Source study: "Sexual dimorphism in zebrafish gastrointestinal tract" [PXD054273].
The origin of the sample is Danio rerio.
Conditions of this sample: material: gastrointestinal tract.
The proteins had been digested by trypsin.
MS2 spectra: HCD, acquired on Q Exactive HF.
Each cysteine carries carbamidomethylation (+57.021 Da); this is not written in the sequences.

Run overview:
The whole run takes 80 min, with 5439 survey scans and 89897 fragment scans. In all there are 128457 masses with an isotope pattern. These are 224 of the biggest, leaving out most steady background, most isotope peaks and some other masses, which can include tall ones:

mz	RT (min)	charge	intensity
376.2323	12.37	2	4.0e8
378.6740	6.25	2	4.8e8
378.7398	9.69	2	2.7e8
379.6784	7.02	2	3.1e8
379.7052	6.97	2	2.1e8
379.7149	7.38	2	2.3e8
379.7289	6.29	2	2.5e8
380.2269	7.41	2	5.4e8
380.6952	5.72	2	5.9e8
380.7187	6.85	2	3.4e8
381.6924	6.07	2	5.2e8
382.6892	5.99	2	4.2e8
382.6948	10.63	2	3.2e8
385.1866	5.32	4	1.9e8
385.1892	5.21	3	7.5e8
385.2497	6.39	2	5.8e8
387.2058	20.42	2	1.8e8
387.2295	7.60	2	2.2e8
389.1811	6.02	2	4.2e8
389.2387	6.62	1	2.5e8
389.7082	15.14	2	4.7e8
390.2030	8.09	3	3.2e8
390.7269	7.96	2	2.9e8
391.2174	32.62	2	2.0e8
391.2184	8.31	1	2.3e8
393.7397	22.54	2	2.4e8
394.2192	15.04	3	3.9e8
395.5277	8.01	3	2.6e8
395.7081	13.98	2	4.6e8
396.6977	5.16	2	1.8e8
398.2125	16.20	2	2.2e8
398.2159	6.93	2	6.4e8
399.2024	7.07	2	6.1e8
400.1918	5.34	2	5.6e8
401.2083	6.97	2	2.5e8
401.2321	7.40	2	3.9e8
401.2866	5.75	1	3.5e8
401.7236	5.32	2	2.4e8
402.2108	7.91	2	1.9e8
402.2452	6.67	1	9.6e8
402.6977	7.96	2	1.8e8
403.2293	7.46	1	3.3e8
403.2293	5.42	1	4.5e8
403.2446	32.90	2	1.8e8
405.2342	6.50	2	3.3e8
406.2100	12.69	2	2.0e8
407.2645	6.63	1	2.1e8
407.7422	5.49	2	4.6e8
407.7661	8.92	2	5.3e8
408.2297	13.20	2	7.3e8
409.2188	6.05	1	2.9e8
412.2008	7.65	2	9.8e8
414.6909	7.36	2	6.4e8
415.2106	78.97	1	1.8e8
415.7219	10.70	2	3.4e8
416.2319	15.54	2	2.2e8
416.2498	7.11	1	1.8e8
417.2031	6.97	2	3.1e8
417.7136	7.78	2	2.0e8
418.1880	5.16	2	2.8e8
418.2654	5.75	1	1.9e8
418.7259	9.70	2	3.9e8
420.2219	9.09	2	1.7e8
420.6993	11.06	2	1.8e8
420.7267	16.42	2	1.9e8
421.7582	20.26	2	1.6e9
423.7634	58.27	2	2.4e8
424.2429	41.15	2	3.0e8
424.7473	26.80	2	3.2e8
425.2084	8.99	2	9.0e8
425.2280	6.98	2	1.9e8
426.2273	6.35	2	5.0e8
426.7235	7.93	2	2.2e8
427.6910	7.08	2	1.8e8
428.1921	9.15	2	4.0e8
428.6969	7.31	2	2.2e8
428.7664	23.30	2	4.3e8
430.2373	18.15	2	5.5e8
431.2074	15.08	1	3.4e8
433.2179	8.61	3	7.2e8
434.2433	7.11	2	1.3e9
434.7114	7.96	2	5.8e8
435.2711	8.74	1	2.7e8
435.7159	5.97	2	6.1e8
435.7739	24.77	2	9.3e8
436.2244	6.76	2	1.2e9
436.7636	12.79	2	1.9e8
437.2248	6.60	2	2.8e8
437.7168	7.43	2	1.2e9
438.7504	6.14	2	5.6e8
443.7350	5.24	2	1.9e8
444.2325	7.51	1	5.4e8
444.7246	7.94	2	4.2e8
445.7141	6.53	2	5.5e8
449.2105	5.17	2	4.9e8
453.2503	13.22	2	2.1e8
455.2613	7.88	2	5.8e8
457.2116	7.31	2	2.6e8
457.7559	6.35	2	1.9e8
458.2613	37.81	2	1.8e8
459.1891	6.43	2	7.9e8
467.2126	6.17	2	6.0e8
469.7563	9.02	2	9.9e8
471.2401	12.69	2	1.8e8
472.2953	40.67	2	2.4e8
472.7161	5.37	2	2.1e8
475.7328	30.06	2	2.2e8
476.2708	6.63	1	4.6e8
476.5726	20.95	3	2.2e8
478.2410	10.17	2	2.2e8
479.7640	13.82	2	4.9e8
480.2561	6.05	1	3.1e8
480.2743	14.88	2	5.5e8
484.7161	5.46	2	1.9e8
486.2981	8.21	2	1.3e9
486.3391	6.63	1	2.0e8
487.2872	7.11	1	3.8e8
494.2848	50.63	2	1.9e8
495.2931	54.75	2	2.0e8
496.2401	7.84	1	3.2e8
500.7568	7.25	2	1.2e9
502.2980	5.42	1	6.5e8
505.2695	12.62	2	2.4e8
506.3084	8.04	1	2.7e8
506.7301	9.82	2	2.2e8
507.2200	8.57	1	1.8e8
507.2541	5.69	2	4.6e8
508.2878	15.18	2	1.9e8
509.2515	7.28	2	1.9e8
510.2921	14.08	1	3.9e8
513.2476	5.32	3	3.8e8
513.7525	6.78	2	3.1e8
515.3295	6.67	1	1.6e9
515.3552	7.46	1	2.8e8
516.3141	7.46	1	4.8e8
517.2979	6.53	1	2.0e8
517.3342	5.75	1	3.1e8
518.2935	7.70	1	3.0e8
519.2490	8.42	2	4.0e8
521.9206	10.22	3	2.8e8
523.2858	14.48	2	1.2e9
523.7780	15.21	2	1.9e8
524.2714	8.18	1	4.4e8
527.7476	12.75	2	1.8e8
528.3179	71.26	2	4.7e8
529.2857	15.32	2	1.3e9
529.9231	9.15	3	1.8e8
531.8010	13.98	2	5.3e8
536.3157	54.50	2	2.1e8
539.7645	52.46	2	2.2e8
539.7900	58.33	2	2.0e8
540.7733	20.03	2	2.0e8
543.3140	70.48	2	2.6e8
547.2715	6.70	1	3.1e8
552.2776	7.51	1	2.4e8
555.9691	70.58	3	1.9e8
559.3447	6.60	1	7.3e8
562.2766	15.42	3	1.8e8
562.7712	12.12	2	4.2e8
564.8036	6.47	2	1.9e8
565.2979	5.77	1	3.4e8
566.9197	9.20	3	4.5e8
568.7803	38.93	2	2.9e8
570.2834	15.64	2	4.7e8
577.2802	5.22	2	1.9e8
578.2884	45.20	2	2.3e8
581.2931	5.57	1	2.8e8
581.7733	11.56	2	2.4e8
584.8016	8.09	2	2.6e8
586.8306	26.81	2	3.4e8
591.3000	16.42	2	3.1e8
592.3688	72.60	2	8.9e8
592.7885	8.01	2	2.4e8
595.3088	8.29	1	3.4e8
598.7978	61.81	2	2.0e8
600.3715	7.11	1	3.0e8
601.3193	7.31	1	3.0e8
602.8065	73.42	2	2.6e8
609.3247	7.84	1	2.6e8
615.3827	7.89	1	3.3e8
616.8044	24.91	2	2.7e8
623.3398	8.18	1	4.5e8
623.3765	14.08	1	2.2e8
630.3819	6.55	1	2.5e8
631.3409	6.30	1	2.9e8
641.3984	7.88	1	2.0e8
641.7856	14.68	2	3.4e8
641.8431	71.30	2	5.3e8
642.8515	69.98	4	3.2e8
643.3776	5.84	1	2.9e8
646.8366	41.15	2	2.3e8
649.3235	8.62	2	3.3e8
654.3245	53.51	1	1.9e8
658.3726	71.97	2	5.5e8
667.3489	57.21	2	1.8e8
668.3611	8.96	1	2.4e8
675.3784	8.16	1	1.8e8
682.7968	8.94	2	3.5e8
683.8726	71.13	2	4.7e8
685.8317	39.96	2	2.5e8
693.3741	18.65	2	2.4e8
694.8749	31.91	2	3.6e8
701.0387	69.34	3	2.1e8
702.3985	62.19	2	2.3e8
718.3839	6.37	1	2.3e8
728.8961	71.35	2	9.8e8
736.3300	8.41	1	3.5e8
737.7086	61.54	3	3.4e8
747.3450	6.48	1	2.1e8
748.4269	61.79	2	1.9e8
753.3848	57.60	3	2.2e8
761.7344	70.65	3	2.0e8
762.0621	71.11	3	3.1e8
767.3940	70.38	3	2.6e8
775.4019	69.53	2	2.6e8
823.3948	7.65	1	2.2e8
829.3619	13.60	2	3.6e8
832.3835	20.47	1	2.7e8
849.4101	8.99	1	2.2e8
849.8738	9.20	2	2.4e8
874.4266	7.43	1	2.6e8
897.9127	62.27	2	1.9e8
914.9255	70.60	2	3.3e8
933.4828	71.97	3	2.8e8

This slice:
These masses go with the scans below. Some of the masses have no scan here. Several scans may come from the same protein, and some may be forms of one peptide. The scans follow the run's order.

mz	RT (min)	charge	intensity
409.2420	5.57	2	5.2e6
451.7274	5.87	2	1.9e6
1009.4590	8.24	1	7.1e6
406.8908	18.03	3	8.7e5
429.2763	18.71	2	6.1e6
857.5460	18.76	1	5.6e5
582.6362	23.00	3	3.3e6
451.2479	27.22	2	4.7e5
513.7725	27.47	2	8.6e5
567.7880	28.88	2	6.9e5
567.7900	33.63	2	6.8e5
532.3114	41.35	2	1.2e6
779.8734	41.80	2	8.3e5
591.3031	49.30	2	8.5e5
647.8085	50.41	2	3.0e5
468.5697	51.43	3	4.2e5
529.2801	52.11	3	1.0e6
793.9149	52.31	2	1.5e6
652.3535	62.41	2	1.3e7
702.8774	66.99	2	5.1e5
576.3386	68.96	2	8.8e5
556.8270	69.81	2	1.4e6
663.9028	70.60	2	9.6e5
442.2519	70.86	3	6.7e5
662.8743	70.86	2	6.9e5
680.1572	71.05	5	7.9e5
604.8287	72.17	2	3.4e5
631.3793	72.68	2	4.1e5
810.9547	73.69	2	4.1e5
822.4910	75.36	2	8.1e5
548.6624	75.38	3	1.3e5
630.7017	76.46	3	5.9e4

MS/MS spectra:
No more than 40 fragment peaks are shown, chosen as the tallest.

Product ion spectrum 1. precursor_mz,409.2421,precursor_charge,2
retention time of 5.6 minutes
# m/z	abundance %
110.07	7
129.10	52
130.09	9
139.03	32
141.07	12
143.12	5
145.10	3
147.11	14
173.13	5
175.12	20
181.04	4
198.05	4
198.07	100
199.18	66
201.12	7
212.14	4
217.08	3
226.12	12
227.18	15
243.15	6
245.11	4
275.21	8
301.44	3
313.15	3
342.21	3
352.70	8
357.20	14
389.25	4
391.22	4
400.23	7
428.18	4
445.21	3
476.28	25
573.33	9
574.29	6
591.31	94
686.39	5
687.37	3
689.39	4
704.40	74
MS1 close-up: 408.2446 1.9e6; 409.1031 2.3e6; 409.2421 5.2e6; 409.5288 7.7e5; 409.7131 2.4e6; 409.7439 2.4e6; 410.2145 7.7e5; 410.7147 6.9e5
Interpreted peaks: 147.11 [y1], 275.21 [y2], 389.25 [y3], 476.28 [y4], 591.31 [y5], 704.40 [y6], 352.70 [y6²⁺], 227.18 [b2], 342.21 [b3], 129.10 [y1-H2O], 130.09 [y1-NH3], 574.29 [y5-NH3], 686.39 [y6-H2O], 687.37 [y6-NH3], 199.18 [a2], 243.15 [internal NK], 445.21 [internal DSNK]
Candidate: ILDSNKK
Posterior probability: 95%
Competing matches: -
Protein: a variant or close relative of Transportin-2 (tnpo2b, A0A8M9PNK8)

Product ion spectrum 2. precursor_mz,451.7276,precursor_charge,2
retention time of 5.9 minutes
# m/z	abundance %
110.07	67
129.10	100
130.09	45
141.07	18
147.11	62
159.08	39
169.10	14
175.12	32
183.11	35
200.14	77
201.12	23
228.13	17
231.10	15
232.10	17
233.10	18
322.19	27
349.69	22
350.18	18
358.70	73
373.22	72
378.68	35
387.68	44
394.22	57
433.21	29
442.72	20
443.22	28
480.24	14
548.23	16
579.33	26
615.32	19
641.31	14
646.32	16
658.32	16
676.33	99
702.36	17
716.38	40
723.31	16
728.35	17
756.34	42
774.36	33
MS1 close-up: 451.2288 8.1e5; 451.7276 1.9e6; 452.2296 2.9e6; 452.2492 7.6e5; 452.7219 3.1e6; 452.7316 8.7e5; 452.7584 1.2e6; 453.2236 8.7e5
Interpreted peaks: 147.11 [y1], 579.33 [y4], 716.38 [y5], 358.70 [y5²⁺], 394.22 [y6²⁺], 480.24 [b4], 756.34 [b6], 378.68 [b6²⁺], 129.10 [y1-H2O], 130.09 [y1-NH3], 349.69 [y5-H2O²⁺], 350.18 [y5-NH3²⁺], 159.08 [a2], 728.35 [a6], 442.72 [parent-H2O²⁺], 443.22 [parent-NH3²⁺], 110.07 [immonium H]
Candidate: DAHRFEK
Posterior probability: 98%
Competing matches: -
Protein: Ras-related GTP-binding protein A isoform X1 (rraga, A0AC58H5R0)

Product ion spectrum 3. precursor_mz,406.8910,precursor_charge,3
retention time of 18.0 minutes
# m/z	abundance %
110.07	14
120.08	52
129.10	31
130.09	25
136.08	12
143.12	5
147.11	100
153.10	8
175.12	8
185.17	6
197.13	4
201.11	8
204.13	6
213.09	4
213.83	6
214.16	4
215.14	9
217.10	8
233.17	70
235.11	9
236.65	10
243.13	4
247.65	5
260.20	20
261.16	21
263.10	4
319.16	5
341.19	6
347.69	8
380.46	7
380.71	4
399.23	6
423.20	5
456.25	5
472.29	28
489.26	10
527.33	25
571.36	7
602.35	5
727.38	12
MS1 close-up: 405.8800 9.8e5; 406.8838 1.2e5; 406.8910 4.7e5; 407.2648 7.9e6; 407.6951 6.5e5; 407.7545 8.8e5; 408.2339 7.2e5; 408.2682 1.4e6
Interpreted peaks: 175.12 [y1], 527.33 [y5], 489.26 [y9²⁺], 214.16 [a3], 110.07 [immonium H]
Candidate: AGLPDTHPLAAR
Posterior probability: 90%
Competing matches: -
Protein: Uridine 5'-monophosphate synthase (umps, B8JLL1)

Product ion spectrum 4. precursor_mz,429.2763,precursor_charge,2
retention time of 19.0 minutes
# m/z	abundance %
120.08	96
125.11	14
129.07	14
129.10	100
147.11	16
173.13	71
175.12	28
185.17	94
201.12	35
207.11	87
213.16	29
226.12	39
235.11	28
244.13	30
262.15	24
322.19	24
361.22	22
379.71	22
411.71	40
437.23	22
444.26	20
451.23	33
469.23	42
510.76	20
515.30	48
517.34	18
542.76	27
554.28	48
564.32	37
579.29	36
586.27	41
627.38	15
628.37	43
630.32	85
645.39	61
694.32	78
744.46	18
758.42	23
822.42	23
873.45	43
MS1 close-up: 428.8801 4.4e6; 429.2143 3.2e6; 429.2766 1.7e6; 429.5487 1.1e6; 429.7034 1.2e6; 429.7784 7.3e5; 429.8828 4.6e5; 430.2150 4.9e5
Interpreted peaks: 147.11 [y1], 517.34 [y5], 645.39 [y6], 744.46 [y7], 213.16 [b2], 129.10 [y1-H2O], 627.38 [y6-H2O], 628.37 [y6-NH3], 185.17 [a2]
Candidate: LVQGSILK
Posterior probability: 85%
Competing matches: -
Protein: Proliferating cell nuclear antigen (pcna, Q9PTP1)
Another precursor seems to contribute: LSFDKDAM[Oxidation]VSR (3+), giving 175.12 [y1], 201.12 [b2], 262.15 [y2], 361.22 [y3], 579.29 [y5], 694.32 [y6], 822.42 [y7]

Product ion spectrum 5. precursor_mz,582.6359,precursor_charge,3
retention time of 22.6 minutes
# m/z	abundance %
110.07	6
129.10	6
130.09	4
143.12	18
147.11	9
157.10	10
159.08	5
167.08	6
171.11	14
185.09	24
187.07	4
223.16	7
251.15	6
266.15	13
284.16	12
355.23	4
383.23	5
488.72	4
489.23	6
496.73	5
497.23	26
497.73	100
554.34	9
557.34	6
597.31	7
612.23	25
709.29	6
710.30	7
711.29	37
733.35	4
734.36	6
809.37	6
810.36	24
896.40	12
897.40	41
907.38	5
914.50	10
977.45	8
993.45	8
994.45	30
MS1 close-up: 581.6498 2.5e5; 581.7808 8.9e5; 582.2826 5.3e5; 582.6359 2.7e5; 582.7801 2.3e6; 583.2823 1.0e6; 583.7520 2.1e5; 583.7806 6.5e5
Interpreted peaks: 597.31 [y5], 110.07 [immonium H]
Candidate: GSIPEHITNLSPSHTR
Posterior probability: 60%
Competing matches: -
Protein: NADH-ubiquinone oxidoreductase chain 4 (mt-nd4, Q9MIY1), if the peptide is right

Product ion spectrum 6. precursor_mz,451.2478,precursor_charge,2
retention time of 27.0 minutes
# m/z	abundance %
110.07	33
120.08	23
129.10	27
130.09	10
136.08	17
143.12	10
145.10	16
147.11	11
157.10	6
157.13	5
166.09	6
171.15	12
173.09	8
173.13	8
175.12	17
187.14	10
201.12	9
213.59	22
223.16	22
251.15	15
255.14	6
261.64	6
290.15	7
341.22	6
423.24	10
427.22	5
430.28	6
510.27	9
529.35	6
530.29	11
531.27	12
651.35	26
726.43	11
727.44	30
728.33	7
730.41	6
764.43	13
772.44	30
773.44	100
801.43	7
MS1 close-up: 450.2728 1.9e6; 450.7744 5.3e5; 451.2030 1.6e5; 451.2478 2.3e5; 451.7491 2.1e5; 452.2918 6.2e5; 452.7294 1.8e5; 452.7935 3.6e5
Interpreted peaks: 175.12 [y1], 423.24 [y3], 651.35 [y5], 764.43 [y6], 251.15 [b2], 223.16 [a2], 110.07 [immonium H], 120.08 [immonium F]
Candidate: HLLDTFR
Posterior probability: 65%
Competing matches: -
Protein: Histone lysine demethylase PHF8 (phf8, P0CH95), if the peptide is right

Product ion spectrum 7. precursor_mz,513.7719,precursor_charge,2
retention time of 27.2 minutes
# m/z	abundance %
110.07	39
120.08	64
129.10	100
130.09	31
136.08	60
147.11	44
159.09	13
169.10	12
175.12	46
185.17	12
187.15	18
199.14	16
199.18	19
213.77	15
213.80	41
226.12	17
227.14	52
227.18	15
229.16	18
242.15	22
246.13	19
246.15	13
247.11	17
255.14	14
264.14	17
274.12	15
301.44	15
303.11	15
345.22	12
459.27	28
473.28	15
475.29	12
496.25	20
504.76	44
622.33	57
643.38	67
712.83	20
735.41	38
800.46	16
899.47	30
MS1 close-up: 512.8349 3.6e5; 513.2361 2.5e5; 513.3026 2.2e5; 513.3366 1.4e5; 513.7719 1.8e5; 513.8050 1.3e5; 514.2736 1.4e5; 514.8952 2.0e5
Interpreted peaks: 175.12 [y1], 246.15 [y2], 345.22 [y3], 459.27 [y4], 622.33 [y5], 735.41 [y6], 274.12 [b2-H2O], 264.14 [a2], 504.76 [parent-H2O²⁺], 136.08 [immonium Y]
Candidate: QYLYNVAR
Posterior probability: 99%
Competing matches: -
Protein: Isovaleryl-CoA dehydrogenase, mitochondrial (ivd, Q7ZTH9)

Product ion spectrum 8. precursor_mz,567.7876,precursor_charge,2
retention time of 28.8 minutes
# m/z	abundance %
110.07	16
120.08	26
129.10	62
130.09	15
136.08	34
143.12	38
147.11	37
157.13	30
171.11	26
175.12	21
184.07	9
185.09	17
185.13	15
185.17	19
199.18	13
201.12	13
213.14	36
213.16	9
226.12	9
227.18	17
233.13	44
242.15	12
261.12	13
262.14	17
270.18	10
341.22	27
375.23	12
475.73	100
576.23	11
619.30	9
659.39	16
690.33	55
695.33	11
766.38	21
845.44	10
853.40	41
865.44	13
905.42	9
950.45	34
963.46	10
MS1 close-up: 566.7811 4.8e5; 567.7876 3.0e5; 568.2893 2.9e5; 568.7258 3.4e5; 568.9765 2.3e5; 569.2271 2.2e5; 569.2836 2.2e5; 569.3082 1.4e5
Interpreted peaks: 147.11 [y1], 262.14 [y2], 375.23 [y3], 619.30 [y5], 690.33 [y6], 853.40 [y7], 950.45 [y8], 475.73 [y8²⁺], 185.13 [b2], 129.10 [y1-H2O], 130.09 [y1-NH3], 157.13 [a2], 233.13 [internal PY-CO], 261.12 [internal PY], 576.23 [internal PYADE], 136.08 [immonium Y]
Candidate: LAPYADEIDK
Posterior probability: 99%
Competing matches: -
Protein: Isovaleryl-CoA dehydrogenase, mitochondrial (ivd, Q7ZTH9)

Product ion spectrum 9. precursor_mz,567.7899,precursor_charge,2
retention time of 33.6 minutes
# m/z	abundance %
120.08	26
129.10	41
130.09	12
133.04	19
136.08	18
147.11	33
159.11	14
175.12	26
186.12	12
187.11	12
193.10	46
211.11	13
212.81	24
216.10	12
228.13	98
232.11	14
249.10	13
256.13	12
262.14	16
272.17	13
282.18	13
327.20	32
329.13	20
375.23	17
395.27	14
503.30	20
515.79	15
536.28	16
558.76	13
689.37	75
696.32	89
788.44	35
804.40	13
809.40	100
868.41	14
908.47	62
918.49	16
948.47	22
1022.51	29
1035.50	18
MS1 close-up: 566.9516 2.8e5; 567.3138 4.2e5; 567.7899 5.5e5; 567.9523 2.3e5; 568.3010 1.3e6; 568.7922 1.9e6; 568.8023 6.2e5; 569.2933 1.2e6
Interpreted peaks: 175.12 [y1], 503.30 [y4], 689.37 [y5], 788.44 [y6], 948.47 [y7], 1035.50 [y8], 187.11 [b2], 329.13 [b3-H2O], 159.11 [a2], 133.04 [immonium C(cam)]
Candidate: VSCVWQTVR
Posterior probability: 99%
Competing matches: -
Protein: Golgi-specific brefeldin A-resistance guanine nucleotide exchange factor 1 isoform X1 (gbf1, A0AA54CV65)

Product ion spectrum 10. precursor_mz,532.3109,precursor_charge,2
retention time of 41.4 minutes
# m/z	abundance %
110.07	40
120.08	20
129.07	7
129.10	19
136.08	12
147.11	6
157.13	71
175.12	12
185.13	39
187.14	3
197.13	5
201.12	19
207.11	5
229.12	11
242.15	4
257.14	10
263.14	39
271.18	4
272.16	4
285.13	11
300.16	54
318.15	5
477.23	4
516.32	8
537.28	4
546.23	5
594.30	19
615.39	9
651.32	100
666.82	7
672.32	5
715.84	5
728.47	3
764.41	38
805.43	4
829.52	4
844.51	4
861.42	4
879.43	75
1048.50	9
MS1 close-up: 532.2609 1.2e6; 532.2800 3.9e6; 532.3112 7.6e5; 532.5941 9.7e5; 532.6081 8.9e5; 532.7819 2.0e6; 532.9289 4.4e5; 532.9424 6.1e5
Interpreted peaks: 147.11 [y1], 516.32 [y5], 615.39 [y6], 728.47 [y7], 829.52 [y8], 129.10 [y1-H2O], 318.15 [b3-H2O], 207.11 [a2], 120.08 [immonium F]
Candidate: FSTLVGAIQK
Posterior probability: 90%
Competing matches: -
Protein: Transforming growth factor-beta-induced protein ig-h3 (tgfbi, Q7T1R2)

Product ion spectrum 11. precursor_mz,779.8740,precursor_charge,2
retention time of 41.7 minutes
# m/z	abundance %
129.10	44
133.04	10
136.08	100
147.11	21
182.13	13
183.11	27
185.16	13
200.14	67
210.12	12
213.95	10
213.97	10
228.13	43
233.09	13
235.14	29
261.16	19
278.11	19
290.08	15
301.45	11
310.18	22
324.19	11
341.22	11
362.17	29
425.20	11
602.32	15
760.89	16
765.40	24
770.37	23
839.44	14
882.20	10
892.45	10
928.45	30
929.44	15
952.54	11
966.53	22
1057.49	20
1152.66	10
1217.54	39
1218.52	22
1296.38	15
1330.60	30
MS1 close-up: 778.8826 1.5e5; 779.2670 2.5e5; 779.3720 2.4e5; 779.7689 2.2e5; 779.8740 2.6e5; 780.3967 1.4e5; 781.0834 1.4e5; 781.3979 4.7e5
Interpreted peaks: 147.11 [y1], 261.16 [y2], 602.32 [y5], 765.40 [y6], 928.45 [y7], 1057.49 [y8], 1217.54 [y9], 1330.60 [y10], 228.13 [b2], 341.22 [b3], 129.10 [y1-H2O], 210.12 [b2-H2O], 324.19 [b3-NH3], 200.14 [a2], 770.37 [parent-H2O²⁺], 278.11 [internal YN], 290.08 [internal CE], 133.04 [immonium C(cam)], 136.08 [immonium Y]
Candidate: QVICEYYNNLNK with an M+1 precursor
Posterior probability: 99%
Competing matches: -
Protein: Transmembrane protein 176l.2 isoform X1 (tmem176l.2, A0AC58HET0)

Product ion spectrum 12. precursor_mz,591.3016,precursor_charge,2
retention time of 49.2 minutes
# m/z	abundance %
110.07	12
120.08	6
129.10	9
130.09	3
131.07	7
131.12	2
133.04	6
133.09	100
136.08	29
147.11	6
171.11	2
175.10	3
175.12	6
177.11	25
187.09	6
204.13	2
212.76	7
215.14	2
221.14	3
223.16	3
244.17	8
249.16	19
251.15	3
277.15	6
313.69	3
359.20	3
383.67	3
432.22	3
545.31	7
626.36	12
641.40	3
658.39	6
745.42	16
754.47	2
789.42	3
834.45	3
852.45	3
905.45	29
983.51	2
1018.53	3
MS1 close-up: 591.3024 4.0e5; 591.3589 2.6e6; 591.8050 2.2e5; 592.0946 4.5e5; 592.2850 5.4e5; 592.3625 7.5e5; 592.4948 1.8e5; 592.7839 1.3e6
Interpreted peaks: 175.12 [y1], 432.22 [y3], 545.31 [y4], 658.39 [y5], 745.42 [y6], 905.45 [y7], 1018.53 [y8], 277.15 [b2], 249.16 [a2], 133.04 [immonium C(cam)], 136.08 [immonium Y]
Candidate: YLCSLLQER
Posterior probability: 99%
Competing matches: -
Protein: UDP glucuronosyltransferase 5 family, polypeptide G1 isoform X1 (ugt5g1, A0AC58G026)

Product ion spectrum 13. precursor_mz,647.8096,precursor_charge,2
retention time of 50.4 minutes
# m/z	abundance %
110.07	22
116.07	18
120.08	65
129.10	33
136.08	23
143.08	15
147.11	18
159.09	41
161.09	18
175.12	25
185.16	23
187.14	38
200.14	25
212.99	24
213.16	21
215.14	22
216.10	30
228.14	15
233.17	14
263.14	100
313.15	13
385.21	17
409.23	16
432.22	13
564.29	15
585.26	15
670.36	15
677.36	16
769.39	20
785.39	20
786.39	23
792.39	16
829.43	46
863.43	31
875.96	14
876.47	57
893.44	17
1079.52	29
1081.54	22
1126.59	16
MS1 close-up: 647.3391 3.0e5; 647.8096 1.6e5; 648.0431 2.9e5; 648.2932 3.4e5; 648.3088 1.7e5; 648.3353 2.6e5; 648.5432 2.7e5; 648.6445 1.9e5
Interpreted peaks: 147.11 [y1], 564.29 [y5], 677.36 [y6], 792.39 [y7], 893.44 [y8], 1079.52 [y9], 216.10 [b2], 129.10 [y1-H2O], 159.09 [immonium W]
Candidate: SQWTDLGLSCK
Posterior probability: 99%
Competing matches: -
Protein: Regulator of complement activation group 2 gene 1 isoform X1 (rca2.1, A0A8M2B906)

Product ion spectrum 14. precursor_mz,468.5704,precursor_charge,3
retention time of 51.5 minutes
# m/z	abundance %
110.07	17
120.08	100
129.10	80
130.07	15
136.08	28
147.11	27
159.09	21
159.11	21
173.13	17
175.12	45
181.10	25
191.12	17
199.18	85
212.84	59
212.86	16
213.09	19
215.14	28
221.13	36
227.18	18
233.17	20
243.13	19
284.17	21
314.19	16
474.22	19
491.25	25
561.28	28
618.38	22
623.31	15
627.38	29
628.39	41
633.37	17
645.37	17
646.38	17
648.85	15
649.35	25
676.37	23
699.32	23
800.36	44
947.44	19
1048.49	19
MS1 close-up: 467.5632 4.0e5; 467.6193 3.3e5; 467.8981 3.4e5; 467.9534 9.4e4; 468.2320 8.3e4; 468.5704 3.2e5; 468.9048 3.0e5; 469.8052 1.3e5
Interpreted peaks: 147.11 [y1], 284.17 [y2], 699.32 [y5], 800.36 [y6], 947.44 [y7], 474.22 [y7²⁺], 1048.49 [y8], 227.18 [b2], 129.10 [y1-H2O], 199.18 [a2], 110.07 [immonium H], 120.08 [immonium F], 159.09 [immonium W]
Candidate: LLETFTDNWHK
Posterior probability: 99%
Competing matches: -
Protein: Golgi-specific brefeldin A-resistance guanine nucleotide exchange factor 1 isoform X1 (gbf1, A0AA54CV65)

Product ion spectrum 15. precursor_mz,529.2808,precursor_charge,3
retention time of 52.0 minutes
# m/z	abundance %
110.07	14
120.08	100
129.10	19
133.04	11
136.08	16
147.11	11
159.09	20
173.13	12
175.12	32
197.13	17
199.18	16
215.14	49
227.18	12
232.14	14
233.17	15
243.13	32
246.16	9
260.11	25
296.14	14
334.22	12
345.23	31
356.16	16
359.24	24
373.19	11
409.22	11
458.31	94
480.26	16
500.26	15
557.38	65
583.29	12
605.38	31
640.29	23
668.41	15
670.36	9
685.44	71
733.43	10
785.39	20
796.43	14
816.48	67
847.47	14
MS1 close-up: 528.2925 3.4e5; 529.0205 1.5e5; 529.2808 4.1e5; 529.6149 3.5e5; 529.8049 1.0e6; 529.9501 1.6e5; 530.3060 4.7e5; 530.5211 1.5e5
Interpreted peaks: 175.12 [y1], 232.14 [y2], 345.23 [y3], 458.31 [y4], 605.38 [y5], 733.43 [y6], 847.47 [y7], 296.14 [b3], 409.22 [b4], 480.26 [b5], 640.29 [b6], 110.07 [immonium H], 120.08 [immonium F], 133.04 [immonium C(cam)]
Candidate: SHAIACVNQFIIGR
Posterior probability: 99%
Competing matches: -
Protein: Transportin-2 (tnpo2b, A0A8M9PNK8)
Another precursor seems to contribute: ELMQVVLAR (2+), giving 243.13 [b2], 246.16 [y2], 359.24 [y3], 557.38 [y5], 685.44 [y6], 816.48 [y7]

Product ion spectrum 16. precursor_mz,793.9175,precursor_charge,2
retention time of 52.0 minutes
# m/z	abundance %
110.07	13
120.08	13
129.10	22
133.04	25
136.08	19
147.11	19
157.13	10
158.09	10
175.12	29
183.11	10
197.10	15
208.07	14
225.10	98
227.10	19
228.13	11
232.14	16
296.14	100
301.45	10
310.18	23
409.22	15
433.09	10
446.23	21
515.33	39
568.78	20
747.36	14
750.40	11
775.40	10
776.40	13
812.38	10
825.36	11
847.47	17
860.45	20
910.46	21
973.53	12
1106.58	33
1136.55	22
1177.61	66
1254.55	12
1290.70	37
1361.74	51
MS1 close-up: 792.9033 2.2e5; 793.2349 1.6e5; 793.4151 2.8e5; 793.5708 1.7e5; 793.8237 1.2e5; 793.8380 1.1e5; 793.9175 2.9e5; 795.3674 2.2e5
Interpreted peaks: 175.12 [y1], 232.14 [y2], 847.47 [y7], 1106.58 [y9], 1177.61 [y10], 1290.70 [y11], 1361.74 [y12], 225.10 [b2], 296.14 [b3], 409.22 [b4], 158.09 [y1-NH3], 197.10 [a2], 110.07 [immonium H], 120.08 [immonium F], 133.04 [immonium C(cam)]
Candidate: SHAIACVNQFIIGR with an M+1 precursor
Posterior probability: 99%
Competing matches: -
Protein: Transportin-2 (tnpo2b, A0A8M9PNK8)

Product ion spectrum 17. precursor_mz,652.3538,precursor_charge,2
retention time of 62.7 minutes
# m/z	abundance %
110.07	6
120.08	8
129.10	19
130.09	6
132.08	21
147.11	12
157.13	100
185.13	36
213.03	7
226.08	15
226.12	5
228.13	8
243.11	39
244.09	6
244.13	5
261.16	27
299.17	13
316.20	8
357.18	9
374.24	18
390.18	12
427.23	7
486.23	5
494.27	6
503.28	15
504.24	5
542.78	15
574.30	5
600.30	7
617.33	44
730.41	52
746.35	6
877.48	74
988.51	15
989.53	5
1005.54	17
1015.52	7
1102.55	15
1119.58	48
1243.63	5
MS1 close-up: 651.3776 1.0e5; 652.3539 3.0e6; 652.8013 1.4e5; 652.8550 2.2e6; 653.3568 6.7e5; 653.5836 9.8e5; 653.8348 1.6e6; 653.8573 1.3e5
Interpreted peaks: 147.11 [y1], 261.16 [y2], 374.24 [y3], 503.28 [y4], 617.33 [y5], 730.41 [y6], 877.48 [y7], 1005.54 [y8], 1119.58 [y9], 185.13 [b2], 299.17 [b3], 427.23 [b4], 574.30 [b5], 129.10 [y1-H2O], 130.09 [y1-NH3], 244.13 [y2-NH3], 600.30 [y5-NH3], 988.51 [y8-NH3], 494.27 [y8-H2O²⁺], 1102.55 [y9-NH3], 157.13 [a2], 226.08 [internal NE-H2O], 228.13 [internal IN], 243.11 [internal NQ], 244.09 [internal NE], 357.18 [internal LNE], 390.18 [internal NQF], 504.24 [internal FLNE], 120.08 [immonium F]
Candidate: AINQFLNELNK
Posterior probability: 99%
Competing matches: -
Protein: Deoxyribonuclease (dnase1l4.2, Q6P4U8)

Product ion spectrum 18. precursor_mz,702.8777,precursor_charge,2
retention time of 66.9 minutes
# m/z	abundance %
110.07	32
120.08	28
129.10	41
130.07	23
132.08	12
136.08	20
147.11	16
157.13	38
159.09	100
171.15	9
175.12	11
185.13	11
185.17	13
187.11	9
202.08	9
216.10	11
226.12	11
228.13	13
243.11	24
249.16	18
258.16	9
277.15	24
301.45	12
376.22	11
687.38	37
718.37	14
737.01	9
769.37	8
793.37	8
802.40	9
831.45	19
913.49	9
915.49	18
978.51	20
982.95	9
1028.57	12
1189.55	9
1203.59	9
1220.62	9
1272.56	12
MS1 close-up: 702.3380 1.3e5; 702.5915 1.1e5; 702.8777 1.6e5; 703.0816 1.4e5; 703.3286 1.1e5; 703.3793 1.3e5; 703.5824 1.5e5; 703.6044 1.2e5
Relative to scan 17, the neutral mass is about 101.05 Da heavier. Recurring here: scan 17's b2. Moved by the same mass: scan 17's y5 to 718.37 (y6 here), y6 to 831.45 (y7 here), y7 to 978.51 (y8 here), y9 to 1220.62 (y10 here).
Interpreted peaks: 718.37 [y6], 831.45 [y7], 978.51 [y8], 1220.62 [y10], 185.13 [b2], 687.38 [b6], 1203.59 [y10-NH3], 157.13 [a2], 120.08 [immonium F]
Candidate: AINQFLNELNKT
Posterior probability: 70%
Competing matches: -
Protein: Deoxyribonuclease (dnase1l4.2, Q6P4U8), if the peptide is right

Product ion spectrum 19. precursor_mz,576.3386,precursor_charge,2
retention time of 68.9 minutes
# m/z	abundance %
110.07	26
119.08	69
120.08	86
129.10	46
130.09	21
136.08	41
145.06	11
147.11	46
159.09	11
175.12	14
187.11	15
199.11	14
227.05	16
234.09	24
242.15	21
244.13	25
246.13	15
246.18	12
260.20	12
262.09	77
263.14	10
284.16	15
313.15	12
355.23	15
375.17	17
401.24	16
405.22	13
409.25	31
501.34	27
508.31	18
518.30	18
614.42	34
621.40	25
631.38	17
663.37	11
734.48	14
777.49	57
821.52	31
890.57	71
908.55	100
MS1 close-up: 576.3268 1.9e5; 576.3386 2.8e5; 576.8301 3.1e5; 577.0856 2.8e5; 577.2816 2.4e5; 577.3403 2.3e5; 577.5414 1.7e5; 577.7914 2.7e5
Interpreted peaks: 147.11 [y1], 246.18 [y2], 409.25 [y3], 508.31 [y4], 621.40 [y5], 734.48 [y6], 821.52 [y7], 908.55 [y8], 145.06 [b2], 244.13 [b3], 129.10 [y1-H2O], 130.09 [y1-NH3], 313.15 [b4-H2O], 401.24 [internal SSLL], 136.08 [immonium Y]
Candidate: SGVSSLLVYVK
Posterior probability: 99%
Competing matches: -
Protein: Conserved oligomeric Golgi complex subunit 1 isoform X1 (cog1, A0AC58J304)

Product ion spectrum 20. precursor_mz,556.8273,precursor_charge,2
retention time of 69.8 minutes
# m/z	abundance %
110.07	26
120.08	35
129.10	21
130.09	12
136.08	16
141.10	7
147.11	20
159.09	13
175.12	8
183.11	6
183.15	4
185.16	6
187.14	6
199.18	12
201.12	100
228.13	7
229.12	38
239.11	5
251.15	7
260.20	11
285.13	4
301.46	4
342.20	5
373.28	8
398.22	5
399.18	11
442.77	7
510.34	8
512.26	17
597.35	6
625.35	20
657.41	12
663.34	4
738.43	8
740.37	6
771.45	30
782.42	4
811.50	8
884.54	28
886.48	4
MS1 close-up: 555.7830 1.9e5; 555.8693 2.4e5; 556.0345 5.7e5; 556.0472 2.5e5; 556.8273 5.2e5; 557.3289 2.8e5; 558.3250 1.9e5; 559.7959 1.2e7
Interpreted peaks: 147.11 [y1], 260.20 [y2], 373.28 [y3], 510.34 [y4], 657.41 [y5], 771.45 [y6], 884.54 [y7], 442.77 [y7²⁺], 229.12 [b2], 342.20 [b3], 740.37 [b6], 129.10 [y1-H2O], 130.09 [y1-NH3], 201.12 [a2], 228.13 [internal LN], 251.15 [internal HI], 285.13 [internal FH], 398.22 [internal FHI], 399.18 [internal NFH], 512.26 [internal LNFH], 110.07 [immonium H], 120.08 [immonium F]
Candidate: DLLNFHILK
Posterior probability: 99%
Competing matches: -
Protein: Transforming growth factor-beta-induced protein ig-h3 (tgfbi, Q7T1R2)

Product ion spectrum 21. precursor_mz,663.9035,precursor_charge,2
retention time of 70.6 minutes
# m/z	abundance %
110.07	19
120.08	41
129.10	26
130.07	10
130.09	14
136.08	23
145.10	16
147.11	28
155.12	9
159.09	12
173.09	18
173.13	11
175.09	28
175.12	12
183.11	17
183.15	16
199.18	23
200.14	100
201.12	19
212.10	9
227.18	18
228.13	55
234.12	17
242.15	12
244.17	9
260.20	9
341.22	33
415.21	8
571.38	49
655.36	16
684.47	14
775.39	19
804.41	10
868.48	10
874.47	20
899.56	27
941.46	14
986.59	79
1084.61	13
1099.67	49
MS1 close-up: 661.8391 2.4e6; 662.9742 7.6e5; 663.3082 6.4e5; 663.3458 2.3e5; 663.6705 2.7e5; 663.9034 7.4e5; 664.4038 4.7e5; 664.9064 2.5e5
Interpreted peaks: 147.11 [y1], 260.20 [y2], 571.38 [y5], 684.47 [y6], 899.56 [y8], 986.59 [y9], 1099.67 [y10], 228.13 [b2], 341.22 [b3], 129.10 [y1-H2O], 130.09 [y1-NH3], 200.14 [a2], 173.13 [internal LS-CO], 183.11 [internal LS-H2O], 199.18 [internal LL-CO], 201.12 [internal LS], 227.18 [internal LL], 242.15 [internal QL]
Candidate: NLLSSQLPTLIK
Posterior probability: 99%
Competing matches: -
Protein: S100 calcium binding protein V2 (s100v2, A3KNW4)

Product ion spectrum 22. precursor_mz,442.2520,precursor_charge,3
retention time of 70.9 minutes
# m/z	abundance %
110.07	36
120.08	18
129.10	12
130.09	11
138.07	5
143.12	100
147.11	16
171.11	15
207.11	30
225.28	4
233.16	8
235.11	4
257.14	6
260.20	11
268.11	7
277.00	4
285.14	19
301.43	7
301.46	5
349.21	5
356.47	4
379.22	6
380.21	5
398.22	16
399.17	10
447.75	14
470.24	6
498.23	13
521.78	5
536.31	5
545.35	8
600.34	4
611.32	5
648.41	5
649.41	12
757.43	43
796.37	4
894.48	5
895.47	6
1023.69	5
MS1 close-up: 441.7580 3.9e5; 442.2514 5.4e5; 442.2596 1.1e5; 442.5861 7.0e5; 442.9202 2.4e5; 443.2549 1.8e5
Interpreted peaks: 147.11 [y1], 260.20 [y2], 545.35 [y4], 757.43 [y6], 379.22 [y6²⁺], 894.48 [y7], 447.75 [y7²⁺], 171.11 [b2], 129.10 [y1-H2O], 130.09 [y1-NH3], 143.12 [a2], 257.14 [internal FH-CO], 285.14 [internal FH], 398.22 [internal LFH], 399.17 [internal PDW], 498.23 [internal PDWV], 611.32 [internal PDWVI], 110.07 [immonium H], 120.08 [immonium F]
Candidate: GLLFHPDWVIK
Posterior probability: 99%
Competing matches: -
Protein: Transportin-2 (tnpo2b, A0A8M9PNK8)

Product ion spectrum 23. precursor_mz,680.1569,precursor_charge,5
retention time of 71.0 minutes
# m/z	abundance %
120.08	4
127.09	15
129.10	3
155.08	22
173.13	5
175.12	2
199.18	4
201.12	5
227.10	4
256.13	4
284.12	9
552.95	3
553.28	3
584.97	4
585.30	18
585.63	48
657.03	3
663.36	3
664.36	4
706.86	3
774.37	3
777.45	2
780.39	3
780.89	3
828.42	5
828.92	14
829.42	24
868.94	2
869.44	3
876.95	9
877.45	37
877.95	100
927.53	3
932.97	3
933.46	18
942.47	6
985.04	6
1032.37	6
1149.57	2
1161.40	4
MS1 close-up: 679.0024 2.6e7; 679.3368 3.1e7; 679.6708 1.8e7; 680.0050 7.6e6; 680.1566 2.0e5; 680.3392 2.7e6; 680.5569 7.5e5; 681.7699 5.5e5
Interpreted peaks: none made
Candidate: unknown

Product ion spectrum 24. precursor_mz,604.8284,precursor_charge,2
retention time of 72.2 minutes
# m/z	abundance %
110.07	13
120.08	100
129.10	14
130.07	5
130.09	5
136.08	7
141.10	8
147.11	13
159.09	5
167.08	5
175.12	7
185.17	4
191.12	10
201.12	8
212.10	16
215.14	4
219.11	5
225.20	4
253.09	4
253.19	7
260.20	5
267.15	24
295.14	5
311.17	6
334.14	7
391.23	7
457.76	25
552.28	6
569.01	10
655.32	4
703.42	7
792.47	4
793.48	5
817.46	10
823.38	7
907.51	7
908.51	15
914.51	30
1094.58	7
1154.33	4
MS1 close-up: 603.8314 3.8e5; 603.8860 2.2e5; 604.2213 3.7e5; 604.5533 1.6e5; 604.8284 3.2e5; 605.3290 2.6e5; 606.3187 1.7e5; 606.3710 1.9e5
Interpreted peaks: 147.11 [y1], 260.20 [y2], 703.42 [y6], 817.46 [y7], 914.51 [y8], 457.76 [y8²⁺], 295.14 [b2], 129.10 [y1-H2O], 130.09 [y1-NH3], 267.15 [a2], 212.10 [internal PN], 311.17 [internal PNV], 655.32 [internal PNVCAL], 120.08 [immonium F]
Candidate: FFPNVCALLK
Posterior probability: 90%
Competing matches: -
Protein: Prkrir protein (thap12a, Q803J5)

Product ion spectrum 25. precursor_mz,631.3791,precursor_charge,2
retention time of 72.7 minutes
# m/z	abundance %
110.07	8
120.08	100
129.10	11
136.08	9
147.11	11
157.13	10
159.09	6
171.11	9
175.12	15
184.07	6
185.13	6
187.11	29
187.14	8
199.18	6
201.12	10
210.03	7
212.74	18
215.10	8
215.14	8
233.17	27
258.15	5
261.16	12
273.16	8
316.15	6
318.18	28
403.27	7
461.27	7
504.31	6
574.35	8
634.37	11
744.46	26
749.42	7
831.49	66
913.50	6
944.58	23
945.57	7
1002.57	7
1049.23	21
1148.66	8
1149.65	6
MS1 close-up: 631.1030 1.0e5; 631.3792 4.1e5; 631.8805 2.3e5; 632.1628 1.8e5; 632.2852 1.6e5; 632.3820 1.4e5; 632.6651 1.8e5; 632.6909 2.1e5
Interpreted peaks: 147.11 [y1], 461.27 [y4], 574.35 [y5], 744.46 [y7], 831.49 [y8], 944.58 [y9], 1148.66 [y11], 171.11 [b2], 318.18 [b3], 129.10 [y1-H2O], 187.11 [internal SV], 201.12 [internal IS], 233.17 [internal FI-CO], 258.15 [internal ISG], 261.16 [internal FI], 120.08 [immonium F]
Candidate: LGFISGLIQSVK
Posterior probability: 99%
Competing matches: -
Protein: V-type proton ATPase subunit a (atp6v0a2b, A2BEG0)

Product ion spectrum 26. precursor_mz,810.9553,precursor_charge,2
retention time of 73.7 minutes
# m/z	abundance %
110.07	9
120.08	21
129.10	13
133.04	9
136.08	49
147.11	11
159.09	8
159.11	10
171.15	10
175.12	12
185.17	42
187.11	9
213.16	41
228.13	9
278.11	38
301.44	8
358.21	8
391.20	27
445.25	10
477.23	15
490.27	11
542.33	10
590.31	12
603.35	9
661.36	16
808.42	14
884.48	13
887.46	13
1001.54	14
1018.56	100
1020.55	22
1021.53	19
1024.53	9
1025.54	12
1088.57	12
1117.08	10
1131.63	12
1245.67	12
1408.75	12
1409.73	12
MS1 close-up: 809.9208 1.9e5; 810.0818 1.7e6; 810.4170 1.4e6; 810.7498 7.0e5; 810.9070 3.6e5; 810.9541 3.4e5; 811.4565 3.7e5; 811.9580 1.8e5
Interpreted peaks: 147.11 [y1], 477.23 [y4], 590.31 [y5], 661.36 [y6], 808.42 [y7], 1018.56 [y9], 1131.63 [y10], 1245.67 [y11], 1408.75 [y12], 213.16 [b2], 490.27 [b4], 603.35 [b5], 129.10 [y1-H2O], 1001.54 [y9-NH3], 358.21 [b3-H2O], 185.17 [a2], 228.13 [internal NL], 278.11 [internal YN], 391.20 [internal LYN], 542.33 [internal PLFAL], 120.08 [immonium F], 136.08 [immonium Y]
Candidate: VLYNLPLFALTNDK
Posterior probability: 99%
Competing matches: -
Protein: Prkrir protein (thap12a, Q803J5)

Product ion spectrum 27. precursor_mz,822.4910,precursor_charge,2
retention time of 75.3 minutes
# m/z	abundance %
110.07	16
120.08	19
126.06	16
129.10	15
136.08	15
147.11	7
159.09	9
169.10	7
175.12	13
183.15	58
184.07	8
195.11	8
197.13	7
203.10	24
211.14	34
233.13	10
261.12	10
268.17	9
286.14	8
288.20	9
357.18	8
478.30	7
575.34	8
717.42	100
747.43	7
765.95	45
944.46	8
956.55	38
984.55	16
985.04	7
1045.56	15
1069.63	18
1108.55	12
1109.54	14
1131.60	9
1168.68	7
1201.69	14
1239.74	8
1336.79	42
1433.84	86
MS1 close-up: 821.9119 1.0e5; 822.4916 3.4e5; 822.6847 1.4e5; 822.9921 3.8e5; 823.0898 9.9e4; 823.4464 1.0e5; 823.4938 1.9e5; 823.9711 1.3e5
Interpreted peaks: 175.12 [y1], 956.55 [y8], 1069.63 [y9], 1239.74 [y11], 1336.79 [y12], 1433.84 [y13], 717.42 [y13²⁺], 765.95 [y14²⁺], 211.14 [b2], 183.15 [a2], 169.10 [internal PA], 195.11 [internal PP], 268.17 [internal PAV], 478.30 [internal PPAVL]
Candidate: LPPPAVLPLLEELSR
Posterior probability: 99%
Competing matches: -
Protein: KIAA0007-like protein (wdr43, Q8JHG6)

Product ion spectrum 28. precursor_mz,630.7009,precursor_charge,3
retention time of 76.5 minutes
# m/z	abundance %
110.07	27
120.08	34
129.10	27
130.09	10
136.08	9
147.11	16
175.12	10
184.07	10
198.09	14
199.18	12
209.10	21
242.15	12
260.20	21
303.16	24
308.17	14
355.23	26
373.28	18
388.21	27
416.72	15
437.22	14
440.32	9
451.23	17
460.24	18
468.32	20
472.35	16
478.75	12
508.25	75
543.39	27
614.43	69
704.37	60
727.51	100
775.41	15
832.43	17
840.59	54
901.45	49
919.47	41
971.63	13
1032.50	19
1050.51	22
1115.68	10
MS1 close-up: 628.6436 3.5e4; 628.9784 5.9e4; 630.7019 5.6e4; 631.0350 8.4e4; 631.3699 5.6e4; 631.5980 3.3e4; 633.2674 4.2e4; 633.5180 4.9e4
Interpreted peaks: 147.11 [y1], 260.20 [y2], 373.28 [y3], 472.35 [y4], 543.39 [y5], 614.43 [y6], 727.51 [y7], 840.59 [y8], 971.63 [y9], 1115.68 [y11], 209.10 [b2], 308.17 [b3], 437.22 [b4], 508.25 [b5], 303.16 [b6²⁺], 704.37 [b7], 775.41 [b8], 388.21 [b8²⁺], 832.43 [b9], 416.72 [b9²⁺], 919.47 [b10], 460.24 [b10²⁺], 1050.51 [b11], 129.10 [y1-H2O], 130.09 [y1-NH3], 901.45 [b10-H2O], 451.23 [b10-H2O²⁺], 1032.50 [b11-H2O], 242.15 [internal AAV], 355.23 [internal LAAV], 110.07 [immonium H]
Candidate: AHVEAPVAGSMILAAVLLK
Posterior probability: 99%
Competing matches: -
Protein: NADH-ubiquinone oxidoreductase chain 4 (mt-nd4, Q9MIY1)

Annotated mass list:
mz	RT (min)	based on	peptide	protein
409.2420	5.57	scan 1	ILDSNKK	a variant or close relative of tnpo2b
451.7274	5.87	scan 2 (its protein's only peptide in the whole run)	DAHRFEK	rraga (rests on one peptide)
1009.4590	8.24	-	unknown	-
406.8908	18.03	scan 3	AGLPDTHPLAAR	umps
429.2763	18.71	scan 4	LVQGSILK	pcna
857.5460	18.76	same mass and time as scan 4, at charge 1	LVQGSILK	pcna
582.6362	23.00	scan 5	GSIPEHITNLSPSHTR (uncertain)	mt-nd4, if the peptide is right
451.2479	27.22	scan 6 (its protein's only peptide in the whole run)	HLLDTFR (uncertain)	phf8, if the peptide is right (rests on one peptide)
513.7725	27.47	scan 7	QYLYNVAR	ivd
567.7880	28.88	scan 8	LAPYADEIDK	ivd
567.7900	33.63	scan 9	VSCVWQTVR	gbf1
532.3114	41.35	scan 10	FSTLVGAIQK	tgfbi
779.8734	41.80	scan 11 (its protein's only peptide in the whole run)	QVICEYYNNLNK with an M+1 precursor	tmem176l.2 (rests on one peptide)
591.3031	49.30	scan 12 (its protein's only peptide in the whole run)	YLCSLLQER	ugt5g1 (rests on one peptide)
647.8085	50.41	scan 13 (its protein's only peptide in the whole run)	SQWTDLGLSCK	rca2.1 (rests on one peptide)
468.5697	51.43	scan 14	LLETFTDNWHK	gbf1
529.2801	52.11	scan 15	SHAIACVNQFIIGR	tnpo2b
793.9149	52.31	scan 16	SHAIACVNQFIIGR with an M+1 precursor	tnpo2b
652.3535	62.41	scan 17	AINQFLNELNK	dnase1l4.2
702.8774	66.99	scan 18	AINQFLNELNKT (uncertain)	dnase1l4.2, if the peptide is right
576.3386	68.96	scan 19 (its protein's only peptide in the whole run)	SGVSSLLVYVK	cog1 (rests on one peptide)
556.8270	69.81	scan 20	DLLNFHILK	tgfbi
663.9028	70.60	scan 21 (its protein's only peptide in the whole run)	NLLSSQLPTLIK	s100v2 (rests on one peptide)
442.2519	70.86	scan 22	GLLFHPDWVIK	tnpo2b
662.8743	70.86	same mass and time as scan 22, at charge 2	GLLFHPDWVIK	tnpo2b
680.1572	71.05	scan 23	unknown	-
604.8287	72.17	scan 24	FFPNVCALLK	thap12a
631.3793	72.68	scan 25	LGFISGLIQSVK	atp6v0a2b
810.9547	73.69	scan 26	VLYNLPLFALTNDK	thap12a
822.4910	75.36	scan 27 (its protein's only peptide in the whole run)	LPPPAVLPLLEELSR	wdr43 (rests on one peptide)
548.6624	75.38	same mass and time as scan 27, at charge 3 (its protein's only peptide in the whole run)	LPPPAVLPLLEELSR	wdr43 (rests on one peptide)
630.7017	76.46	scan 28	AHVEAPVAGSMILAAVLLK	mt-nd4

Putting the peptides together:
- Scans 1, 15, 16 and 22: 3 peptides of Transportin-2 (tnpo2b, A0A8M9PNK8) or of its close relatives.
- Scans 7 and 8: 2 peptides of Isovaleryl-CoA dehydrogenase, mitochondrial (ivd, Q7ZTH9). These scans cover residues 58-67 and 333-340 of its 418 residues.
- Scans 9 and 14: 2 peptides of Golgi-specific brefeldin A-resistance guanine nucleotide exchange factor 1 isoform X1 (gbf1, A0AA54CV65). These scans cover residues 811-821 and 1179-1187 of its 1862 residues.
- Scans 10 and 20: 2 peptides of Transforming growth factor-beta-induced protein ig-h3 (tgfbi, Q7T1R2). These scans cover residues 298-306 and 508-517 of its 677 residues.
- Scans 24 and 26: 2 peptides of Prkrir protein (thap12a, Q803J5). These scans cover residues 659-682 of its 748 residues.